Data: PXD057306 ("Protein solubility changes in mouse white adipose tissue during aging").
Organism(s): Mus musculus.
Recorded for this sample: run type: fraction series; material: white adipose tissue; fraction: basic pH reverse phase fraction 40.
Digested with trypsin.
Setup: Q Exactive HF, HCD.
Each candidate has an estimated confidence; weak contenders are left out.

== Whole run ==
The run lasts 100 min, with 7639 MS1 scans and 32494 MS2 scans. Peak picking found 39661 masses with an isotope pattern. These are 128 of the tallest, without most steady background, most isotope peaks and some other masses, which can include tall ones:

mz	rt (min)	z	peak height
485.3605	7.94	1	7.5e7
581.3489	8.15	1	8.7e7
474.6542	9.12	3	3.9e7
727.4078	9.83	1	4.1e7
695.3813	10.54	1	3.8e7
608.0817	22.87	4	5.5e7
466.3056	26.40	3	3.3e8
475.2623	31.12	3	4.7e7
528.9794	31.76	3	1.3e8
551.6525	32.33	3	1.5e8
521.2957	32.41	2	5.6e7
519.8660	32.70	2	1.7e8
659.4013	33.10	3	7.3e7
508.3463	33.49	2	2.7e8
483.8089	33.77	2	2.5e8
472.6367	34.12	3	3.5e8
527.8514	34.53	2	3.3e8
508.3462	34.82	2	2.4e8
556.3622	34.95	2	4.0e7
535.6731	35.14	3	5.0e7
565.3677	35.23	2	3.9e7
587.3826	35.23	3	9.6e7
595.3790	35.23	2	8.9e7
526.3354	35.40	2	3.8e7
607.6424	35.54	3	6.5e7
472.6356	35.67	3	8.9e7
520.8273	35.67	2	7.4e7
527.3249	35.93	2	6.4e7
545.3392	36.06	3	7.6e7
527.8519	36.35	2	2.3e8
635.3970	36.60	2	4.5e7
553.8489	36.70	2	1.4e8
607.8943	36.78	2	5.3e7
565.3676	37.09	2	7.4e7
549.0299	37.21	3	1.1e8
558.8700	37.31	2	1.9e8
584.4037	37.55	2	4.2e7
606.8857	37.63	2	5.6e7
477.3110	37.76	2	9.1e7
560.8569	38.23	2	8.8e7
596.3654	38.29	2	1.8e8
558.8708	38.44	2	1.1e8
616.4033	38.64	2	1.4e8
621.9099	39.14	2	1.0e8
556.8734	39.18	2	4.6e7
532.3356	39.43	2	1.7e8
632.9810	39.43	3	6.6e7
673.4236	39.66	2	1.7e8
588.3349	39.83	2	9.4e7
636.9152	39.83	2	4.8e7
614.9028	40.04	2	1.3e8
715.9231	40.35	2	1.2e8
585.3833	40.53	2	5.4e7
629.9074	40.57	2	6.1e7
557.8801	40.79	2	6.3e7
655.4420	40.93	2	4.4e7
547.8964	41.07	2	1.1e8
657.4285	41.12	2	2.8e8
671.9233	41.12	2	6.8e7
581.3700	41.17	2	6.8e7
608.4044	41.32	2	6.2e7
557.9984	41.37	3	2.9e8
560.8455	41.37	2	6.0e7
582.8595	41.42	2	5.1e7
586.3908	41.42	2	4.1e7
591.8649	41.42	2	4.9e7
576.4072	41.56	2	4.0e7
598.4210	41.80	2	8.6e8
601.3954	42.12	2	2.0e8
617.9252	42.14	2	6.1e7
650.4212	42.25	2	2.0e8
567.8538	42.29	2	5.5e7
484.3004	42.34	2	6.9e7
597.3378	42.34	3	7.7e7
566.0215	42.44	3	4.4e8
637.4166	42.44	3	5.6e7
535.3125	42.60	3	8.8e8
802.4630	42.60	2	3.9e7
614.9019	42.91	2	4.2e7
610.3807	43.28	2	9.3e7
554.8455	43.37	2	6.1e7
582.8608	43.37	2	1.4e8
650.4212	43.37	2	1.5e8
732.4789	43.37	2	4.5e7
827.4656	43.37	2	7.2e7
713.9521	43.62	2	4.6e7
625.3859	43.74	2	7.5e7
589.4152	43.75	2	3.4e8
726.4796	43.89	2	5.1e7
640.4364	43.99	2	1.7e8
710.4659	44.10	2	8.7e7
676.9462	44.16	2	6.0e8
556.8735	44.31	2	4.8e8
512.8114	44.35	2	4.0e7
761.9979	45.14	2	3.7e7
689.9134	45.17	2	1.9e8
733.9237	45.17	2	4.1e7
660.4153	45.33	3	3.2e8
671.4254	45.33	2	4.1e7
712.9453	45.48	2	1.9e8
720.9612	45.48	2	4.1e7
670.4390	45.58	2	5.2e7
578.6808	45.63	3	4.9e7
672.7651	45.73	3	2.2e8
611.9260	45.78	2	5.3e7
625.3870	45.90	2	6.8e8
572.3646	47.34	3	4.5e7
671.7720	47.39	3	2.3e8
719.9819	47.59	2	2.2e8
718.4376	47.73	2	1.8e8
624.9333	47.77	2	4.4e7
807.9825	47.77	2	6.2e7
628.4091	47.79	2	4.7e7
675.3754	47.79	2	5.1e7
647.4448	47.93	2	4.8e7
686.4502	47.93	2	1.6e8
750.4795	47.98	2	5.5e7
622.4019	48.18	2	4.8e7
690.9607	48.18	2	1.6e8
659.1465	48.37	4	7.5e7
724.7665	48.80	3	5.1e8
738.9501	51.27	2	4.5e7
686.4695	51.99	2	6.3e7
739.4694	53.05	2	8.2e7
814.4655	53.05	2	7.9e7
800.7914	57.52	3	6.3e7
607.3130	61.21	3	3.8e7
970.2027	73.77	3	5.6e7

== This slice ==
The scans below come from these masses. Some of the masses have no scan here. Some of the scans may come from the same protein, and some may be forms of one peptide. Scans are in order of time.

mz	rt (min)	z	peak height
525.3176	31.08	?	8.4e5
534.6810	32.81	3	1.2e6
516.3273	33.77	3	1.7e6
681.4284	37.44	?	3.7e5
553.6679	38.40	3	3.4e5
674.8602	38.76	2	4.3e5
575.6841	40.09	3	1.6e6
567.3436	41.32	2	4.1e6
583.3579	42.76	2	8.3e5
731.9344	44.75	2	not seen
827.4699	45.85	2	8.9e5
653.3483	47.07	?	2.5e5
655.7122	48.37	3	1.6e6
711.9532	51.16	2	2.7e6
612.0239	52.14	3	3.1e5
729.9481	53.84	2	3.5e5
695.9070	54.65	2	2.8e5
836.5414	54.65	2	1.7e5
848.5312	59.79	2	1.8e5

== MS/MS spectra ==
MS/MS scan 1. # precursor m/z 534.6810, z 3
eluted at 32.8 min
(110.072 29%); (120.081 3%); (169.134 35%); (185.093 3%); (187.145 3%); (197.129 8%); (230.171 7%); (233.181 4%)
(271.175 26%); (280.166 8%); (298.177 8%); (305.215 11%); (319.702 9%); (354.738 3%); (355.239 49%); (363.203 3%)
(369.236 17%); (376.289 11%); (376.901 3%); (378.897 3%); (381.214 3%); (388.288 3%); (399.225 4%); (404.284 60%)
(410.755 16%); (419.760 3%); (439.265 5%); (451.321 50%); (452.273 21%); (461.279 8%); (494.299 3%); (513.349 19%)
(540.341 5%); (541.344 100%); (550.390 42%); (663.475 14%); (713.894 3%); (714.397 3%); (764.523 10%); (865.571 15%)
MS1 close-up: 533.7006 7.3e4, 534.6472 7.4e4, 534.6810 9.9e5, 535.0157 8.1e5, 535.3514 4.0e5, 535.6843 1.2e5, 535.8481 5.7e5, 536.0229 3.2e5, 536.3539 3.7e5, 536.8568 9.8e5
Interpretation: [+304.2071]-VHPVTTLVK[+304.2071]
Conf.: 0.99
From: L-lactate dehydrogenase C chain (Ldhc, P00342)
Ions assigned: immonium H = 110.072; int. PV-CO = 169.134; int. PV = 197.129; b2 2+ = 271.175; int. PVT-H2O = 280.166; int. PVT = 298.177; whole tag = 305.215; b3 2+ = 319.702; b4 2+ = 369.236; a1 = 376.289; int. PVTT = 399.225; b1 = 404.284; b5-H2O 2+ = 410.755; b5 2+ = 419.760; y1 = 451.321; b6-H2O 2+ = 461.279; a2 = 513.349; b2 = 541.344; y2 = 550.390; y3 = 663.475; y4 = 764.523; y5 = 865.571

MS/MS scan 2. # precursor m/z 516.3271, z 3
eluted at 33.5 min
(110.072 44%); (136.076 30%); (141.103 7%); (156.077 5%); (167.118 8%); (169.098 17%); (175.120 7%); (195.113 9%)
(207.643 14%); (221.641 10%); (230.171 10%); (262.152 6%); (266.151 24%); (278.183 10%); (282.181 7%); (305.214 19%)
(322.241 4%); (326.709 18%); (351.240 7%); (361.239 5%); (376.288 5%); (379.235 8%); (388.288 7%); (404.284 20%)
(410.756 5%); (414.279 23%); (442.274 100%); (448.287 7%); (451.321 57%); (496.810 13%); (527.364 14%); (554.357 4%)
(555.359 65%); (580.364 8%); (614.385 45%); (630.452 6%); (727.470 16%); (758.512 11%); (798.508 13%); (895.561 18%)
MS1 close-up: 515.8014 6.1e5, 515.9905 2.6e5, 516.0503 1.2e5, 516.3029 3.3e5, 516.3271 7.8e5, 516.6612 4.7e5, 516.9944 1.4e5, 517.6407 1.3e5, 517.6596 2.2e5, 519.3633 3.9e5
Interpretation: [+304.2071]-HLPPALYK[+304.2071]
Conf.: 0.99
From: Podocan (Podn, Q7TQ62)
Ions assigned: immonium H = 110.072; immonium Y = 136.076; int. PA-CO = 141.103; int. PP-CO = 167.118; int. PA = 169.098; int. PP = 195.113; b1 2+ = 221.641; int. PPA = 266.151; b2 2+ = 278.183; int. PAL = 282.181; whole tag = 305.214; b3 2+ = 326.709; int. LPPA = 379.235; b5 2+ = 410.756; a1 = 414.279; b1 = 442.274; y5 2+ = 448.287; y1 = 451.321; y6 2+ = 496.810; a2 = 527.364; b2 = 555.359; y2 = 614.385; y3 = 727.470; y4 = 798.508; y5 = 895.561

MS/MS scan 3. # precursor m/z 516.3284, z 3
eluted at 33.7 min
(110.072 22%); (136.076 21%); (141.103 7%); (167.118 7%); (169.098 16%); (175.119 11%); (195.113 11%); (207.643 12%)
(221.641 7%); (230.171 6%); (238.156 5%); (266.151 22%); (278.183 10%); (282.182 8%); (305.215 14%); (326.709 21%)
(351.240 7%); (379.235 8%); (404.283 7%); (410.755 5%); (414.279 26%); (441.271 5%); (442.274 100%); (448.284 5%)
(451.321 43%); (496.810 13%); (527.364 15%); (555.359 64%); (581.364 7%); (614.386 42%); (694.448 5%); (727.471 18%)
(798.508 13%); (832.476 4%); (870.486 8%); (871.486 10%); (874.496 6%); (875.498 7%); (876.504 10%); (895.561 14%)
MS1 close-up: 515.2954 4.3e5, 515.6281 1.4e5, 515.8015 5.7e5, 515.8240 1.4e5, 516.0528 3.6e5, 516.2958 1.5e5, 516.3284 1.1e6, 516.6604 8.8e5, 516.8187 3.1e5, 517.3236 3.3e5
Same precursor as scan 2 and at about the same time. Recurring here: scan 2's b5 2+, y1, y2, y3, y4, y5, y5 2+ and y6 2+.
Interpretation: [+304.2071]-HLPPALYK[+304.2071]
Conf.: 0.99
From: Podocan (Podn, Q7TQ62)
Ions assigned: immonium H = 110.072; immonium Y = 136.076; int. PA-CO = 141.103; int. PP-CO = 167.118; int. PA = 169.098; int. PP = 195.113; b1 2+ = 221.641; int. PPA = 266.151; b2 2+ = 278.183; int. PAL = 282.182; whole tag = 305.215; b3 2+ = 326.709; int. LPPA = 379.235; b5 2+ = 410.755; a1 = 414.279; b1 = 442.274; y5 2+ = 448.284; y1 = 451.321; y6 2+ = 496.810; a2 = 527.364; b2 = 555.359; y2 = 614.386; y3 = 727.471; y4 = 798.508; y5 = 895.561

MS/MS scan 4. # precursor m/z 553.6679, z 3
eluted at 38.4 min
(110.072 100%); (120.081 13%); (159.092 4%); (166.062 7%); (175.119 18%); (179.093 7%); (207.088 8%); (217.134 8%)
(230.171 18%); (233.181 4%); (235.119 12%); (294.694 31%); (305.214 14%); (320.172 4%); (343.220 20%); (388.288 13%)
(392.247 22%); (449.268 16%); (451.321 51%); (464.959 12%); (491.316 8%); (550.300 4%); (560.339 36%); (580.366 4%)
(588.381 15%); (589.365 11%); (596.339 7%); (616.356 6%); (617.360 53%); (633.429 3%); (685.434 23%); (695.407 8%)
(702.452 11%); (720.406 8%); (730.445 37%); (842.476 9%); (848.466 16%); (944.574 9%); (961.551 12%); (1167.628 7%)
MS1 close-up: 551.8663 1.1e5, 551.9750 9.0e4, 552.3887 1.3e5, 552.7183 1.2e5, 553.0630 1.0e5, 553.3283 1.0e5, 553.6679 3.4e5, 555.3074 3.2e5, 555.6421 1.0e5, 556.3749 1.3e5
Interpretation: [+304.2071]-SGPALPFPHK[+304.2071]
Conf.: 0.99
From: Nuclear factor related to kappa-B-binding protein (Nfrkb, Q6PIJ4)
Ions assigned: immonium H = 110.072; immonium F = 120.081; int. PH = 235.119; y2 2+ = 294.694; whole tag = 305.214; y3 2+ = 343.220; b1 = 392.247; b2 = 449.268; y1 = 451.321; y2 = 588.381; a4 = 589.365; b4 = 617.360; y3 = 685.434; a5 = 702.452; b5 = 730.445

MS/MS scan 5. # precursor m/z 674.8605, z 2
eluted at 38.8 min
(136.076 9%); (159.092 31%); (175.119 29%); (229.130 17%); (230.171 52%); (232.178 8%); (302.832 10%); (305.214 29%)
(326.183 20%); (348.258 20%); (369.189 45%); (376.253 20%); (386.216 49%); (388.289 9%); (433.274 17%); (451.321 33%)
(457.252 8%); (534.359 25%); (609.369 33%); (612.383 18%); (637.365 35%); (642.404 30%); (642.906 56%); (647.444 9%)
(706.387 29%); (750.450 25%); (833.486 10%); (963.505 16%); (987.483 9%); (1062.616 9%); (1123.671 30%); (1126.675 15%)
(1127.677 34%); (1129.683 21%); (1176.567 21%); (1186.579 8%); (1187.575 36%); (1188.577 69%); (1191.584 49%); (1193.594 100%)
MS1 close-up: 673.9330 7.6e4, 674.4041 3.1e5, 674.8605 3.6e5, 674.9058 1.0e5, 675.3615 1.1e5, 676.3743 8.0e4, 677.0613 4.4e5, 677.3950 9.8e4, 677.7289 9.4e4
Interpretation: [+304.2071]-GAWSWAPGGR
Conf.: 0.99
From: E3 ubiquitin-protein ligase RNF181 (Rnf181, Q9CY62)
Ions assigned: immonium W = 159.092; y1 = 175.119; y5 2+ = 229.130; whole tag = 305.214; y4-NH3 = 369.189; y4 = 386.216; b2 = 433.274; y5 = 457.252; b4 = 706.387; b6 = 963.505; y9 = 987.483

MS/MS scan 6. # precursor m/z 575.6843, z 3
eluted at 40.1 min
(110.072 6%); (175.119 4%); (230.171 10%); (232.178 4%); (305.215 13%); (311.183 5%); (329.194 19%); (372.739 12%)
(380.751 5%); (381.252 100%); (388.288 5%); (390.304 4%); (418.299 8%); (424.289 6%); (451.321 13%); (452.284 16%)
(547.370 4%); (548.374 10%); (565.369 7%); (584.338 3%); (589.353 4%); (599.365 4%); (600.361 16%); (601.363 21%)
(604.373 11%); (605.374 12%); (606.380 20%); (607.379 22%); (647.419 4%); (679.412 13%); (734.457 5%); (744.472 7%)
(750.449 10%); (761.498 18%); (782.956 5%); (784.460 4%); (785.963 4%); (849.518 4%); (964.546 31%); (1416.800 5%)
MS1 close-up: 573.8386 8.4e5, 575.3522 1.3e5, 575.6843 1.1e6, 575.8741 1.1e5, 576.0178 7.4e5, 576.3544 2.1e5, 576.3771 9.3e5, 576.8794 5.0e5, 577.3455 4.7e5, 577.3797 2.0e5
Interpretation: [+304.2071]-FLNAVDPGRK[+304.2071]
Conf.: 0.99
From: Spectrin alpha chain, erythrocytic 1 (Spta1, P08032)
Ions assigned: whole tag = 305.215; int. PGR = 311.183; y4-NH3 2+ = 372.739; y4 2+ = 381.252; a1 = 424.289; y1 = 451.321; b1 = 452.284; b2 = 565.369; y3-NH3 = 647.419; b3 = 679.412; y4-NH3 = 744.472; b4 = 750.449; y4 = 761.498; b5 = 849.518; b6 = 964.546

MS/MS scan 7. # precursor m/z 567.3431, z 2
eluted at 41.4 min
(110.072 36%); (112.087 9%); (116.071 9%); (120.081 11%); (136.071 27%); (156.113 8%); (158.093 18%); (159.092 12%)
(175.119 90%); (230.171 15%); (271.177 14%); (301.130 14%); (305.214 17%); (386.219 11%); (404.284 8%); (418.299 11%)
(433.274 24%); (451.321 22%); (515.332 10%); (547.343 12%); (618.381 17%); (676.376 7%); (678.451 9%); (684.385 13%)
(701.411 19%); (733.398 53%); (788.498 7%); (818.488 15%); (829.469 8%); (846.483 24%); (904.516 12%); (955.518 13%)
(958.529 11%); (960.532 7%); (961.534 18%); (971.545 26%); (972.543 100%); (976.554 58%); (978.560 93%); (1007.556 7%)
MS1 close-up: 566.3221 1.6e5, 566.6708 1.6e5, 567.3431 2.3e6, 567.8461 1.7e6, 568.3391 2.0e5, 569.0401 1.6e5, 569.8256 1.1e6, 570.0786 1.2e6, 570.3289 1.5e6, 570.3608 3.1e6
Interpretation: [+304.2071]-QWGGLLR
Conf.: 0.99
From: Phospholipid scramblase 3 (Plscr3, Q9JIZ9)
Ions assigned: immonium R-NH3 = 112.087; y1-NH3 = 158.093; immonium W = 159.092; y1 = 175.119; y2-NH3 = 271.177; int. WGG = 301.130; whole tag = 305.214; b1 = 433.274; y5 = 515.332; b3 = 676.376; y6-NH3 = 684.385; y6 = 701.411; b4 = 733.398; a5 = 818.488; b5 = 846.483

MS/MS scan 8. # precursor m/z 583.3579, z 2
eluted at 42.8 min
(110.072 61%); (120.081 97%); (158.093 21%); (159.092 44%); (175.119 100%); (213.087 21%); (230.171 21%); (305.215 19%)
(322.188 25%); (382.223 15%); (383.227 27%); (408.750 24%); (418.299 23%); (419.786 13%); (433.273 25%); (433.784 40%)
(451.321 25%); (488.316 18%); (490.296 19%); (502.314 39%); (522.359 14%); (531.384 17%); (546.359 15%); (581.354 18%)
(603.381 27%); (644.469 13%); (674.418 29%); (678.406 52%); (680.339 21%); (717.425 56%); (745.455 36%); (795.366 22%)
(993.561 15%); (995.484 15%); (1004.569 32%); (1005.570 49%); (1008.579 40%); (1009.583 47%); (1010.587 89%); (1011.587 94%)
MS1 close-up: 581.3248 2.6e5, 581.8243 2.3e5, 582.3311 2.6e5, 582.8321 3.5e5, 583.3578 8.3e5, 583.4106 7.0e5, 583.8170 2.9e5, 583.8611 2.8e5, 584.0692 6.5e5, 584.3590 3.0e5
Interpretation: [+304.2071]-NALAAFVR
Conf.: 0.99
From: Dihydroxyacetone phosphate acyltransferase (Gnpat, P98192)
Ions assigned: immonium F = 120.081; y1-NH3 = 158.093; y1 = 175.119; whole tag = 305.215; b2 = 490.296; b3 = 603.381; b4 = 674.418; b5 = 745.455

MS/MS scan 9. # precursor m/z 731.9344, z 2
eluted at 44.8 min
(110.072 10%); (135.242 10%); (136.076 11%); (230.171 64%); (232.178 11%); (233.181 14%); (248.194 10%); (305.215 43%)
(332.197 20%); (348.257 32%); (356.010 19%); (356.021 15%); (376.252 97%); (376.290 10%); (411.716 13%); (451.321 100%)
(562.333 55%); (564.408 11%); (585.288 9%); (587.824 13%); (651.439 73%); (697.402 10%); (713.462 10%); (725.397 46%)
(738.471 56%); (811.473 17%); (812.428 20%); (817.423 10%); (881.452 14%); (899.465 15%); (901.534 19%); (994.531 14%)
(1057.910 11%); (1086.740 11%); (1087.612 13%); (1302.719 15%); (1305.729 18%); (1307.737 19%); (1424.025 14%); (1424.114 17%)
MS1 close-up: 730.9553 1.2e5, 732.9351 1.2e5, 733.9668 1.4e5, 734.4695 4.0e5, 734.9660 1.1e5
Interpretation: [+304.2071]-AWYSSIK[+304.2071]
Conf.: 0.99
From: TBC1 domain family member 5 (Tbc1d5, Q80XQ2)
Ions assigned: immonium Y = 136.076; whole tag = 305.215; a1 = 348.257; b1 = 376.252; y1 = 451.321; b2 = 562.333; y2 = 564.408; y3 = 651.439; a3 = 697.402; b3 = 725.397; y4 = 738.471; b4 = 812.428; b5-H2O = 881.452; b5 = 899.465; y5 = 901.534; b6-H2O = 994.531; y6 = 1087.612

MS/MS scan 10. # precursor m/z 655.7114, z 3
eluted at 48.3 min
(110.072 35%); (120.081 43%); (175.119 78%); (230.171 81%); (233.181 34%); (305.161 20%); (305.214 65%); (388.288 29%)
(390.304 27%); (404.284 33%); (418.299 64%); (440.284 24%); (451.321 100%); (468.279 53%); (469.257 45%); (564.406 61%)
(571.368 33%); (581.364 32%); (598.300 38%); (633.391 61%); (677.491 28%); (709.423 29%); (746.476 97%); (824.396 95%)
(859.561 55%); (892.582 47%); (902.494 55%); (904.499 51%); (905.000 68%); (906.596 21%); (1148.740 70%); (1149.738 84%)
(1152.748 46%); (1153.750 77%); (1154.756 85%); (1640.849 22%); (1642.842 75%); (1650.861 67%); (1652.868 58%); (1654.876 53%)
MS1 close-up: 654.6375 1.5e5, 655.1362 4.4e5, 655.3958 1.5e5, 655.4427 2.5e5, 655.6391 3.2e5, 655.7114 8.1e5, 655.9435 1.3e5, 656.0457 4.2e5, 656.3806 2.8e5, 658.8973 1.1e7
Interpretation: [+304.2071]-YIQK[+304.2071]PEEFFR
Conf.: 0.99
From: Interferon-induced very large GTPase 1 (Gvin1, Q80SU7)
Ions assigned: immonium F = 120.081; y1 = 175.119; y2-NH3 = 305.161; whole tag = 305.214; a1 = 440.284; b1 = 468.279; y3 = 469.257; b4 2+ = 571.368; b2 = 581.364; y4 = 598.300; b3 = 709.423; y6 = 824.396

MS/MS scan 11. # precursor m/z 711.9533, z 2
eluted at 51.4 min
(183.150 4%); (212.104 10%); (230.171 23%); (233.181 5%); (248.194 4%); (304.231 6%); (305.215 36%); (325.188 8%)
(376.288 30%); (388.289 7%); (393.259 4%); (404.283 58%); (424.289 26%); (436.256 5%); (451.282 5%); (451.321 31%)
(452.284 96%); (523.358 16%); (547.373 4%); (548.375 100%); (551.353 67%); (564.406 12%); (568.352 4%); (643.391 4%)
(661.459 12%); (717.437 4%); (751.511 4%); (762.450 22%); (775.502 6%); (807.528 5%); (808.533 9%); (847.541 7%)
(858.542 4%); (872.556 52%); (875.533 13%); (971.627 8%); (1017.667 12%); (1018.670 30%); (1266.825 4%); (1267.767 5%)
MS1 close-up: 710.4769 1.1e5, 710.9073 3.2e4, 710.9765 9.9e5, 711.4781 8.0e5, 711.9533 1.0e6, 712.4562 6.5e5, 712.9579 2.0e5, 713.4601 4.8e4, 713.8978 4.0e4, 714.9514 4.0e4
Interpretation: [+304.2071]-FVPNLPK[+304.2071]
Conf.: 0.99
From: Dipeptidyl peptidase 3 (Dpp3, Q99KK7)
Ions assigned: int. PN = 212.104; whole tag = 305.215; int. PNL = 325.188; a1 = 424.289; y1 = 451.321; b1 = 452.284; a2 = 523.358; y2 = 548.375; b2 = 551.353; y3 = 661.459; b4 = 762.450; y4 = 775.502; a5 = 847.541; y5 = 872.556; b5 = 875.533; y6 = 971.627

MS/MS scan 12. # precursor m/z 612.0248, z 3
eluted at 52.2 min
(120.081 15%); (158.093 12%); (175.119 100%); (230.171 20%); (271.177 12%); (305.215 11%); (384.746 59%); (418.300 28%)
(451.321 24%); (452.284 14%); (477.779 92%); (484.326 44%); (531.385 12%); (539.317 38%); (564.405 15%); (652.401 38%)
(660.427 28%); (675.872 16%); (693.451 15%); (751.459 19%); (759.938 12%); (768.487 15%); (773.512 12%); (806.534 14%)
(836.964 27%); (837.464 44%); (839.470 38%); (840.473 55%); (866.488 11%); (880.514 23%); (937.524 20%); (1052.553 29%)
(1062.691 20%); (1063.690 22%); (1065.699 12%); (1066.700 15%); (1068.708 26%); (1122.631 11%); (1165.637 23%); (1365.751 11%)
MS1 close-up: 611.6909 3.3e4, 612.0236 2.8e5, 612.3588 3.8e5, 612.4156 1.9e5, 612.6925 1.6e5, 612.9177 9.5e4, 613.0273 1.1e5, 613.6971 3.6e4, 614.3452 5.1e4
Interpretation: [+304.2071]-FSILDADRQPVLR
Conf.: 0.99
From: Phospholipid scramblase 3 (Plscr3, Q9JIZ9)
Ions assigned: immonium F = 120.081; y1-NH3 = 158.093; y1 = 175.119; y2-NH3 = 271.177; whole tag = 305.215; y6 2+ = 384.746; b1 = 452.284; y8 2+ = 477.779; y4 = 484.326; b2 = 539.317; b3 = 652.401; b9 2+ = 675.872; y6-NH3 = 751.459; y6 = 768.487; y7-NH3 = 866.488; b5 = 880.514; y8-NH3 = 937.524; y9-NH3 = 1052.553; y10-NH3 = 1165.637; y12-NH3 = 1365.751

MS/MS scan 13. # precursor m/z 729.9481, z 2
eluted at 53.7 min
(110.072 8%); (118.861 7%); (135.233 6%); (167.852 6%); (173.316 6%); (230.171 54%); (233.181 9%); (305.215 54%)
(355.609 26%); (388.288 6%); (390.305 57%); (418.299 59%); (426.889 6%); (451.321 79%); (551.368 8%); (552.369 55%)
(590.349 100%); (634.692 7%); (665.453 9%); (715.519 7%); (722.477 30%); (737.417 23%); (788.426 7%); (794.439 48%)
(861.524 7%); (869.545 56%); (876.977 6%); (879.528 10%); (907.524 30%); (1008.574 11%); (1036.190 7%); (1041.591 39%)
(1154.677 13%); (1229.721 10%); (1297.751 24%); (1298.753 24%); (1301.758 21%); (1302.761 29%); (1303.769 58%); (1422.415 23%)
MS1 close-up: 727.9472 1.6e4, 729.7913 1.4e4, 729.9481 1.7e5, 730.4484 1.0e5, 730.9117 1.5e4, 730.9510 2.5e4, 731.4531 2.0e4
Interpretation: [+304.2071]-IGDFGLTK[+304.2071]
Conf.: 0.99
From: Tyrosine-protein kinase JAK1 (Jak1, P52332) (or a close relative)
Ions assigned: whole tag = 305.215; a1 = 390.305; b1 = 418.299; y1 = 451.321; y2 = 552.369; b3 = 590.349; y3 = 665.453; y4 = 722.477; b4 = 737.417; b5 = 794.439; y5 = 869.545; a6 = 879.528; b6 = 907.524; b7 = 1008.574; y7 = 1041.591

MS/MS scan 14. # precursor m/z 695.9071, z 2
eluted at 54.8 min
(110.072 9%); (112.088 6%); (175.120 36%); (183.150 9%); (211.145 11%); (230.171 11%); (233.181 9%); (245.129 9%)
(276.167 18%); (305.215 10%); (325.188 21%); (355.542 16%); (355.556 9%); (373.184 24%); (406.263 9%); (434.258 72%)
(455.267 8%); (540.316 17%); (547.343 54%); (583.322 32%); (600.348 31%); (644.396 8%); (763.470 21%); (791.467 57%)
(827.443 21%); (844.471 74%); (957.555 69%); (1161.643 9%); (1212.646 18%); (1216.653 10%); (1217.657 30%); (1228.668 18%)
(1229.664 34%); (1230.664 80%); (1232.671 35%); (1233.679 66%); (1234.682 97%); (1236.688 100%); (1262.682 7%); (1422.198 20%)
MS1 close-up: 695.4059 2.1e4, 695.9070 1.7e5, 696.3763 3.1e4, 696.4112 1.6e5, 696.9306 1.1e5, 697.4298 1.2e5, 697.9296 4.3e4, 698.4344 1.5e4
Interpretation: [+304.2071]-ELPFPLNTR
Conf.: 0.99
From: 3-hydroxyanthranilate 3,4-dioxygenase (Haao, Q78JT3)
Ions assigned: immonium R-NH3 = 112.088; y1 = 175.120; int. LP-CO = 183.150; int. LP = 211.145; int. PF = 245.129; y2 = 276.167; whole tag = 305.215; int. PLN = 325.188; y3-NH3 = 373.184; a1 = 406.263; b1 = 434.258; int. LPFP = 455.267; b2 = 547.343; y5-NH3 = 583.322; y5 = 600.348; b3 = 644.396; a4 = 763.470; b4 = 791.467; y7-NH3 = 827.443; y7 = 844.471; y8 = 957.555

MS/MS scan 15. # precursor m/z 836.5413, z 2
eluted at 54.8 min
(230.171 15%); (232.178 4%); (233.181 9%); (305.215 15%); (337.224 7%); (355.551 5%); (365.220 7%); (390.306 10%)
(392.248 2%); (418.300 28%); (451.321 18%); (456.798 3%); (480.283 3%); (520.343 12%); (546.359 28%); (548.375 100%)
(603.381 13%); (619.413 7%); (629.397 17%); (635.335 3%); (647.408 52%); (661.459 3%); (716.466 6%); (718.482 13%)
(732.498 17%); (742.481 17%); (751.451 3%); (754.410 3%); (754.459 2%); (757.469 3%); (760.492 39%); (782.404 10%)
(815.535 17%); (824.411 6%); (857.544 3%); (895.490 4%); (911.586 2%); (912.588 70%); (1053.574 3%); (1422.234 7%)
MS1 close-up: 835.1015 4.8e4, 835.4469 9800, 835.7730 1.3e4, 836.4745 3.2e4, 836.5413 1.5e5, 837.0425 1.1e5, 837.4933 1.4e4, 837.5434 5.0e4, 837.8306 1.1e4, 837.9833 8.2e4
Interpretation: [+304.2071]-LQTLPPGLPK[+304.2071]
Conf.: 0.99
From: Podocan (Podn, Q7TQ62)
Ions assigned: whole tag = 305.215; int. LPPG = 365.220; a1 = 390.306; b1 = 418.300; y1 = 451.321; y6 2+ = 456.798; b2 = 546.359; y2 = 548.375; a3 = 619.413; b3-H2O = 629.397; b3 = 647.408; y3 = 661.459; y4 = 718.482; a4 = 732.498; b4-H2O = 742.481; b4 = 760.492; y5 = 815.535; b5 = 857.544; y6 = 912.588

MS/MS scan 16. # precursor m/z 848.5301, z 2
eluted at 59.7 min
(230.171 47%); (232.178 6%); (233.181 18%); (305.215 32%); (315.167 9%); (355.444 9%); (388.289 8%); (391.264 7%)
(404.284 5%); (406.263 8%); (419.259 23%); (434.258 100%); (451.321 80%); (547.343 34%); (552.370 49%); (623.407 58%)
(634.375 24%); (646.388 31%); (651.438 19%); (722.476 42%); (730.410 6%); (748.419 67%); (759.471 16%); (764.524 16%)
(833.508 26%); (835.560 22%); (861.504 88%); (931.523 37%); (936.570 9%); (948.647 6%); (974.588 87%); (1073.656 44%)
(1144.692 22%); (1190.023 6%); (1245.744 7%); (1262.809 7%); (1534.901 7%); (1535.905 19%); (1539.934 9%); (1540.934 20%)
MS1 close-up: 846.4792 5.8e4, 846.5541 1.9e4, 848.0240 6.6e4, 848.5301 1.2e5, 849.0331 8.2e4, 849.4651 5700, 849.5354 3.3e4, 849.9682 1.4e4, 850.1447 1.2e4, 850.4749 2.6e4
Interpretation: [+304.2071]-EISNLLVATK[+304.2071]
Conf.: 0.99
From: Tyrosine-protein kinase JAK1 (Jak1, P52332)
Ions assigned: whole tag = 305.215; int. ISN = 315.167; a1 = 406.263; b1 = 434.258; y1 = 451.321; b2 = 547.343; y2 = 552.370; y3 = 623.407; b3 = 634.375; y4 = 722.476; b4-H2O = 730.410; b4 = 748.419; a5 = 833.508; y5 = 835.560; b5 = 861.504; y6 = 948.647; b6 = 974.588; b7 = 1073.656; b8 = 1144.692; b9 = 1245.744; y9 = 1262.809

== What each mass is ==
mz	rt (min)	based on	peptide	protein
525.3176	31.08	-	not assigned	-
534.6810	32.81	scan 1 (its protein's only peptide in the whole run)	[+304.2071]-VHPVTTLVK[+304.2071]	Ldhc (rests on one peptide)
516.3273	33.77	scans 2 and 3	[+304.2071]-HLPPALYK[+304.2071]	Podn
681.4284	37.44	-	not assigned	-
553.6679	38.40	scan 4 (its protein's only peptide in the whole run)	[+304.2071]-SGPALPFPHK[+304.2071]	Nfrkb (rests on one peptide)
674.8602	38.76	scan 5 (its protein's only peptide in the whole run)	[+304.2071]-GAWSWAPGGR	Rnf181 (rests on one peptide)
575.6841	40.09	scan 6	[+304.2071]-FLNAVDPGRK[+304.2071]	Spta1
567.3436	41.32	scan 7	[+304.2071]-QWGGLLR	Plscr3
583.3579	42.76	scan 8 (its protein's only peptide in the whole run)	[+304.2071]-NALAAFVR	Gnpat (rests on one peptide)
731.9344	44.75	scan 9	[+304.2071]-AWYSSIK[+304.2071]	Tbc1d5
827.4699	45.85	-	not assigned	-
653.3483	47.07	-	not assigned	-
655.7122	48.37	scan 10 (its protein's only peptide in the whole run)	[+304.2071]-YIQK[+304.2071]PEEFFR	Gvin1 (rests on one peptide)
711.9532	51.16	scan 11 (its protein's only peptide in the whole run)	[+304.2071]-FVPNLPK[+304.2071]	Dpp3 (rests on one peptide)
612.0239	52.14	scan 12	[+304.2071]-FSILDADRQPVLR	Plscr3
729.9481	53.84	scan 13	[+304.2071]-IGDFGLTK[+304.2071]	Jak1 (or a close relative)
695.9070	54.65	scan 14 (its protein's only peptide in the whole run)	[+304.2071]-ELPFPLNTR	Haao (rests on one peptide)
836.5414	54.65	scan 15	[+304.2071]-LQTLPPGLPK[+304.2071]	Podn
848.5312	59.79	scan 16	[+304.2071]-EISNLLVATK[+304.2071]	Jak1

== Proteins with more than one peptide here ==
- Scans 2, 3 and 15: 2 peptides of Podocan (Podn, Q7TQ62). These scans cover residues 236-243 and 443-452 of its 611 residues.
- Scans 7 and 12: 2 peptides of Phospholipid scramblase 3 (Plscr3, Q9JIZ9). These scans cover residues 195-207 and 240-246 of its 296 residues.
- Scans 13 and 16: 2 peptides of Tyrosine-protein kinase JAK1 (Jak1, P52332). These scans cover residues 549-558 and 1018-1025 of its 1153 residues. 1 of the peptides could also come from a close relative.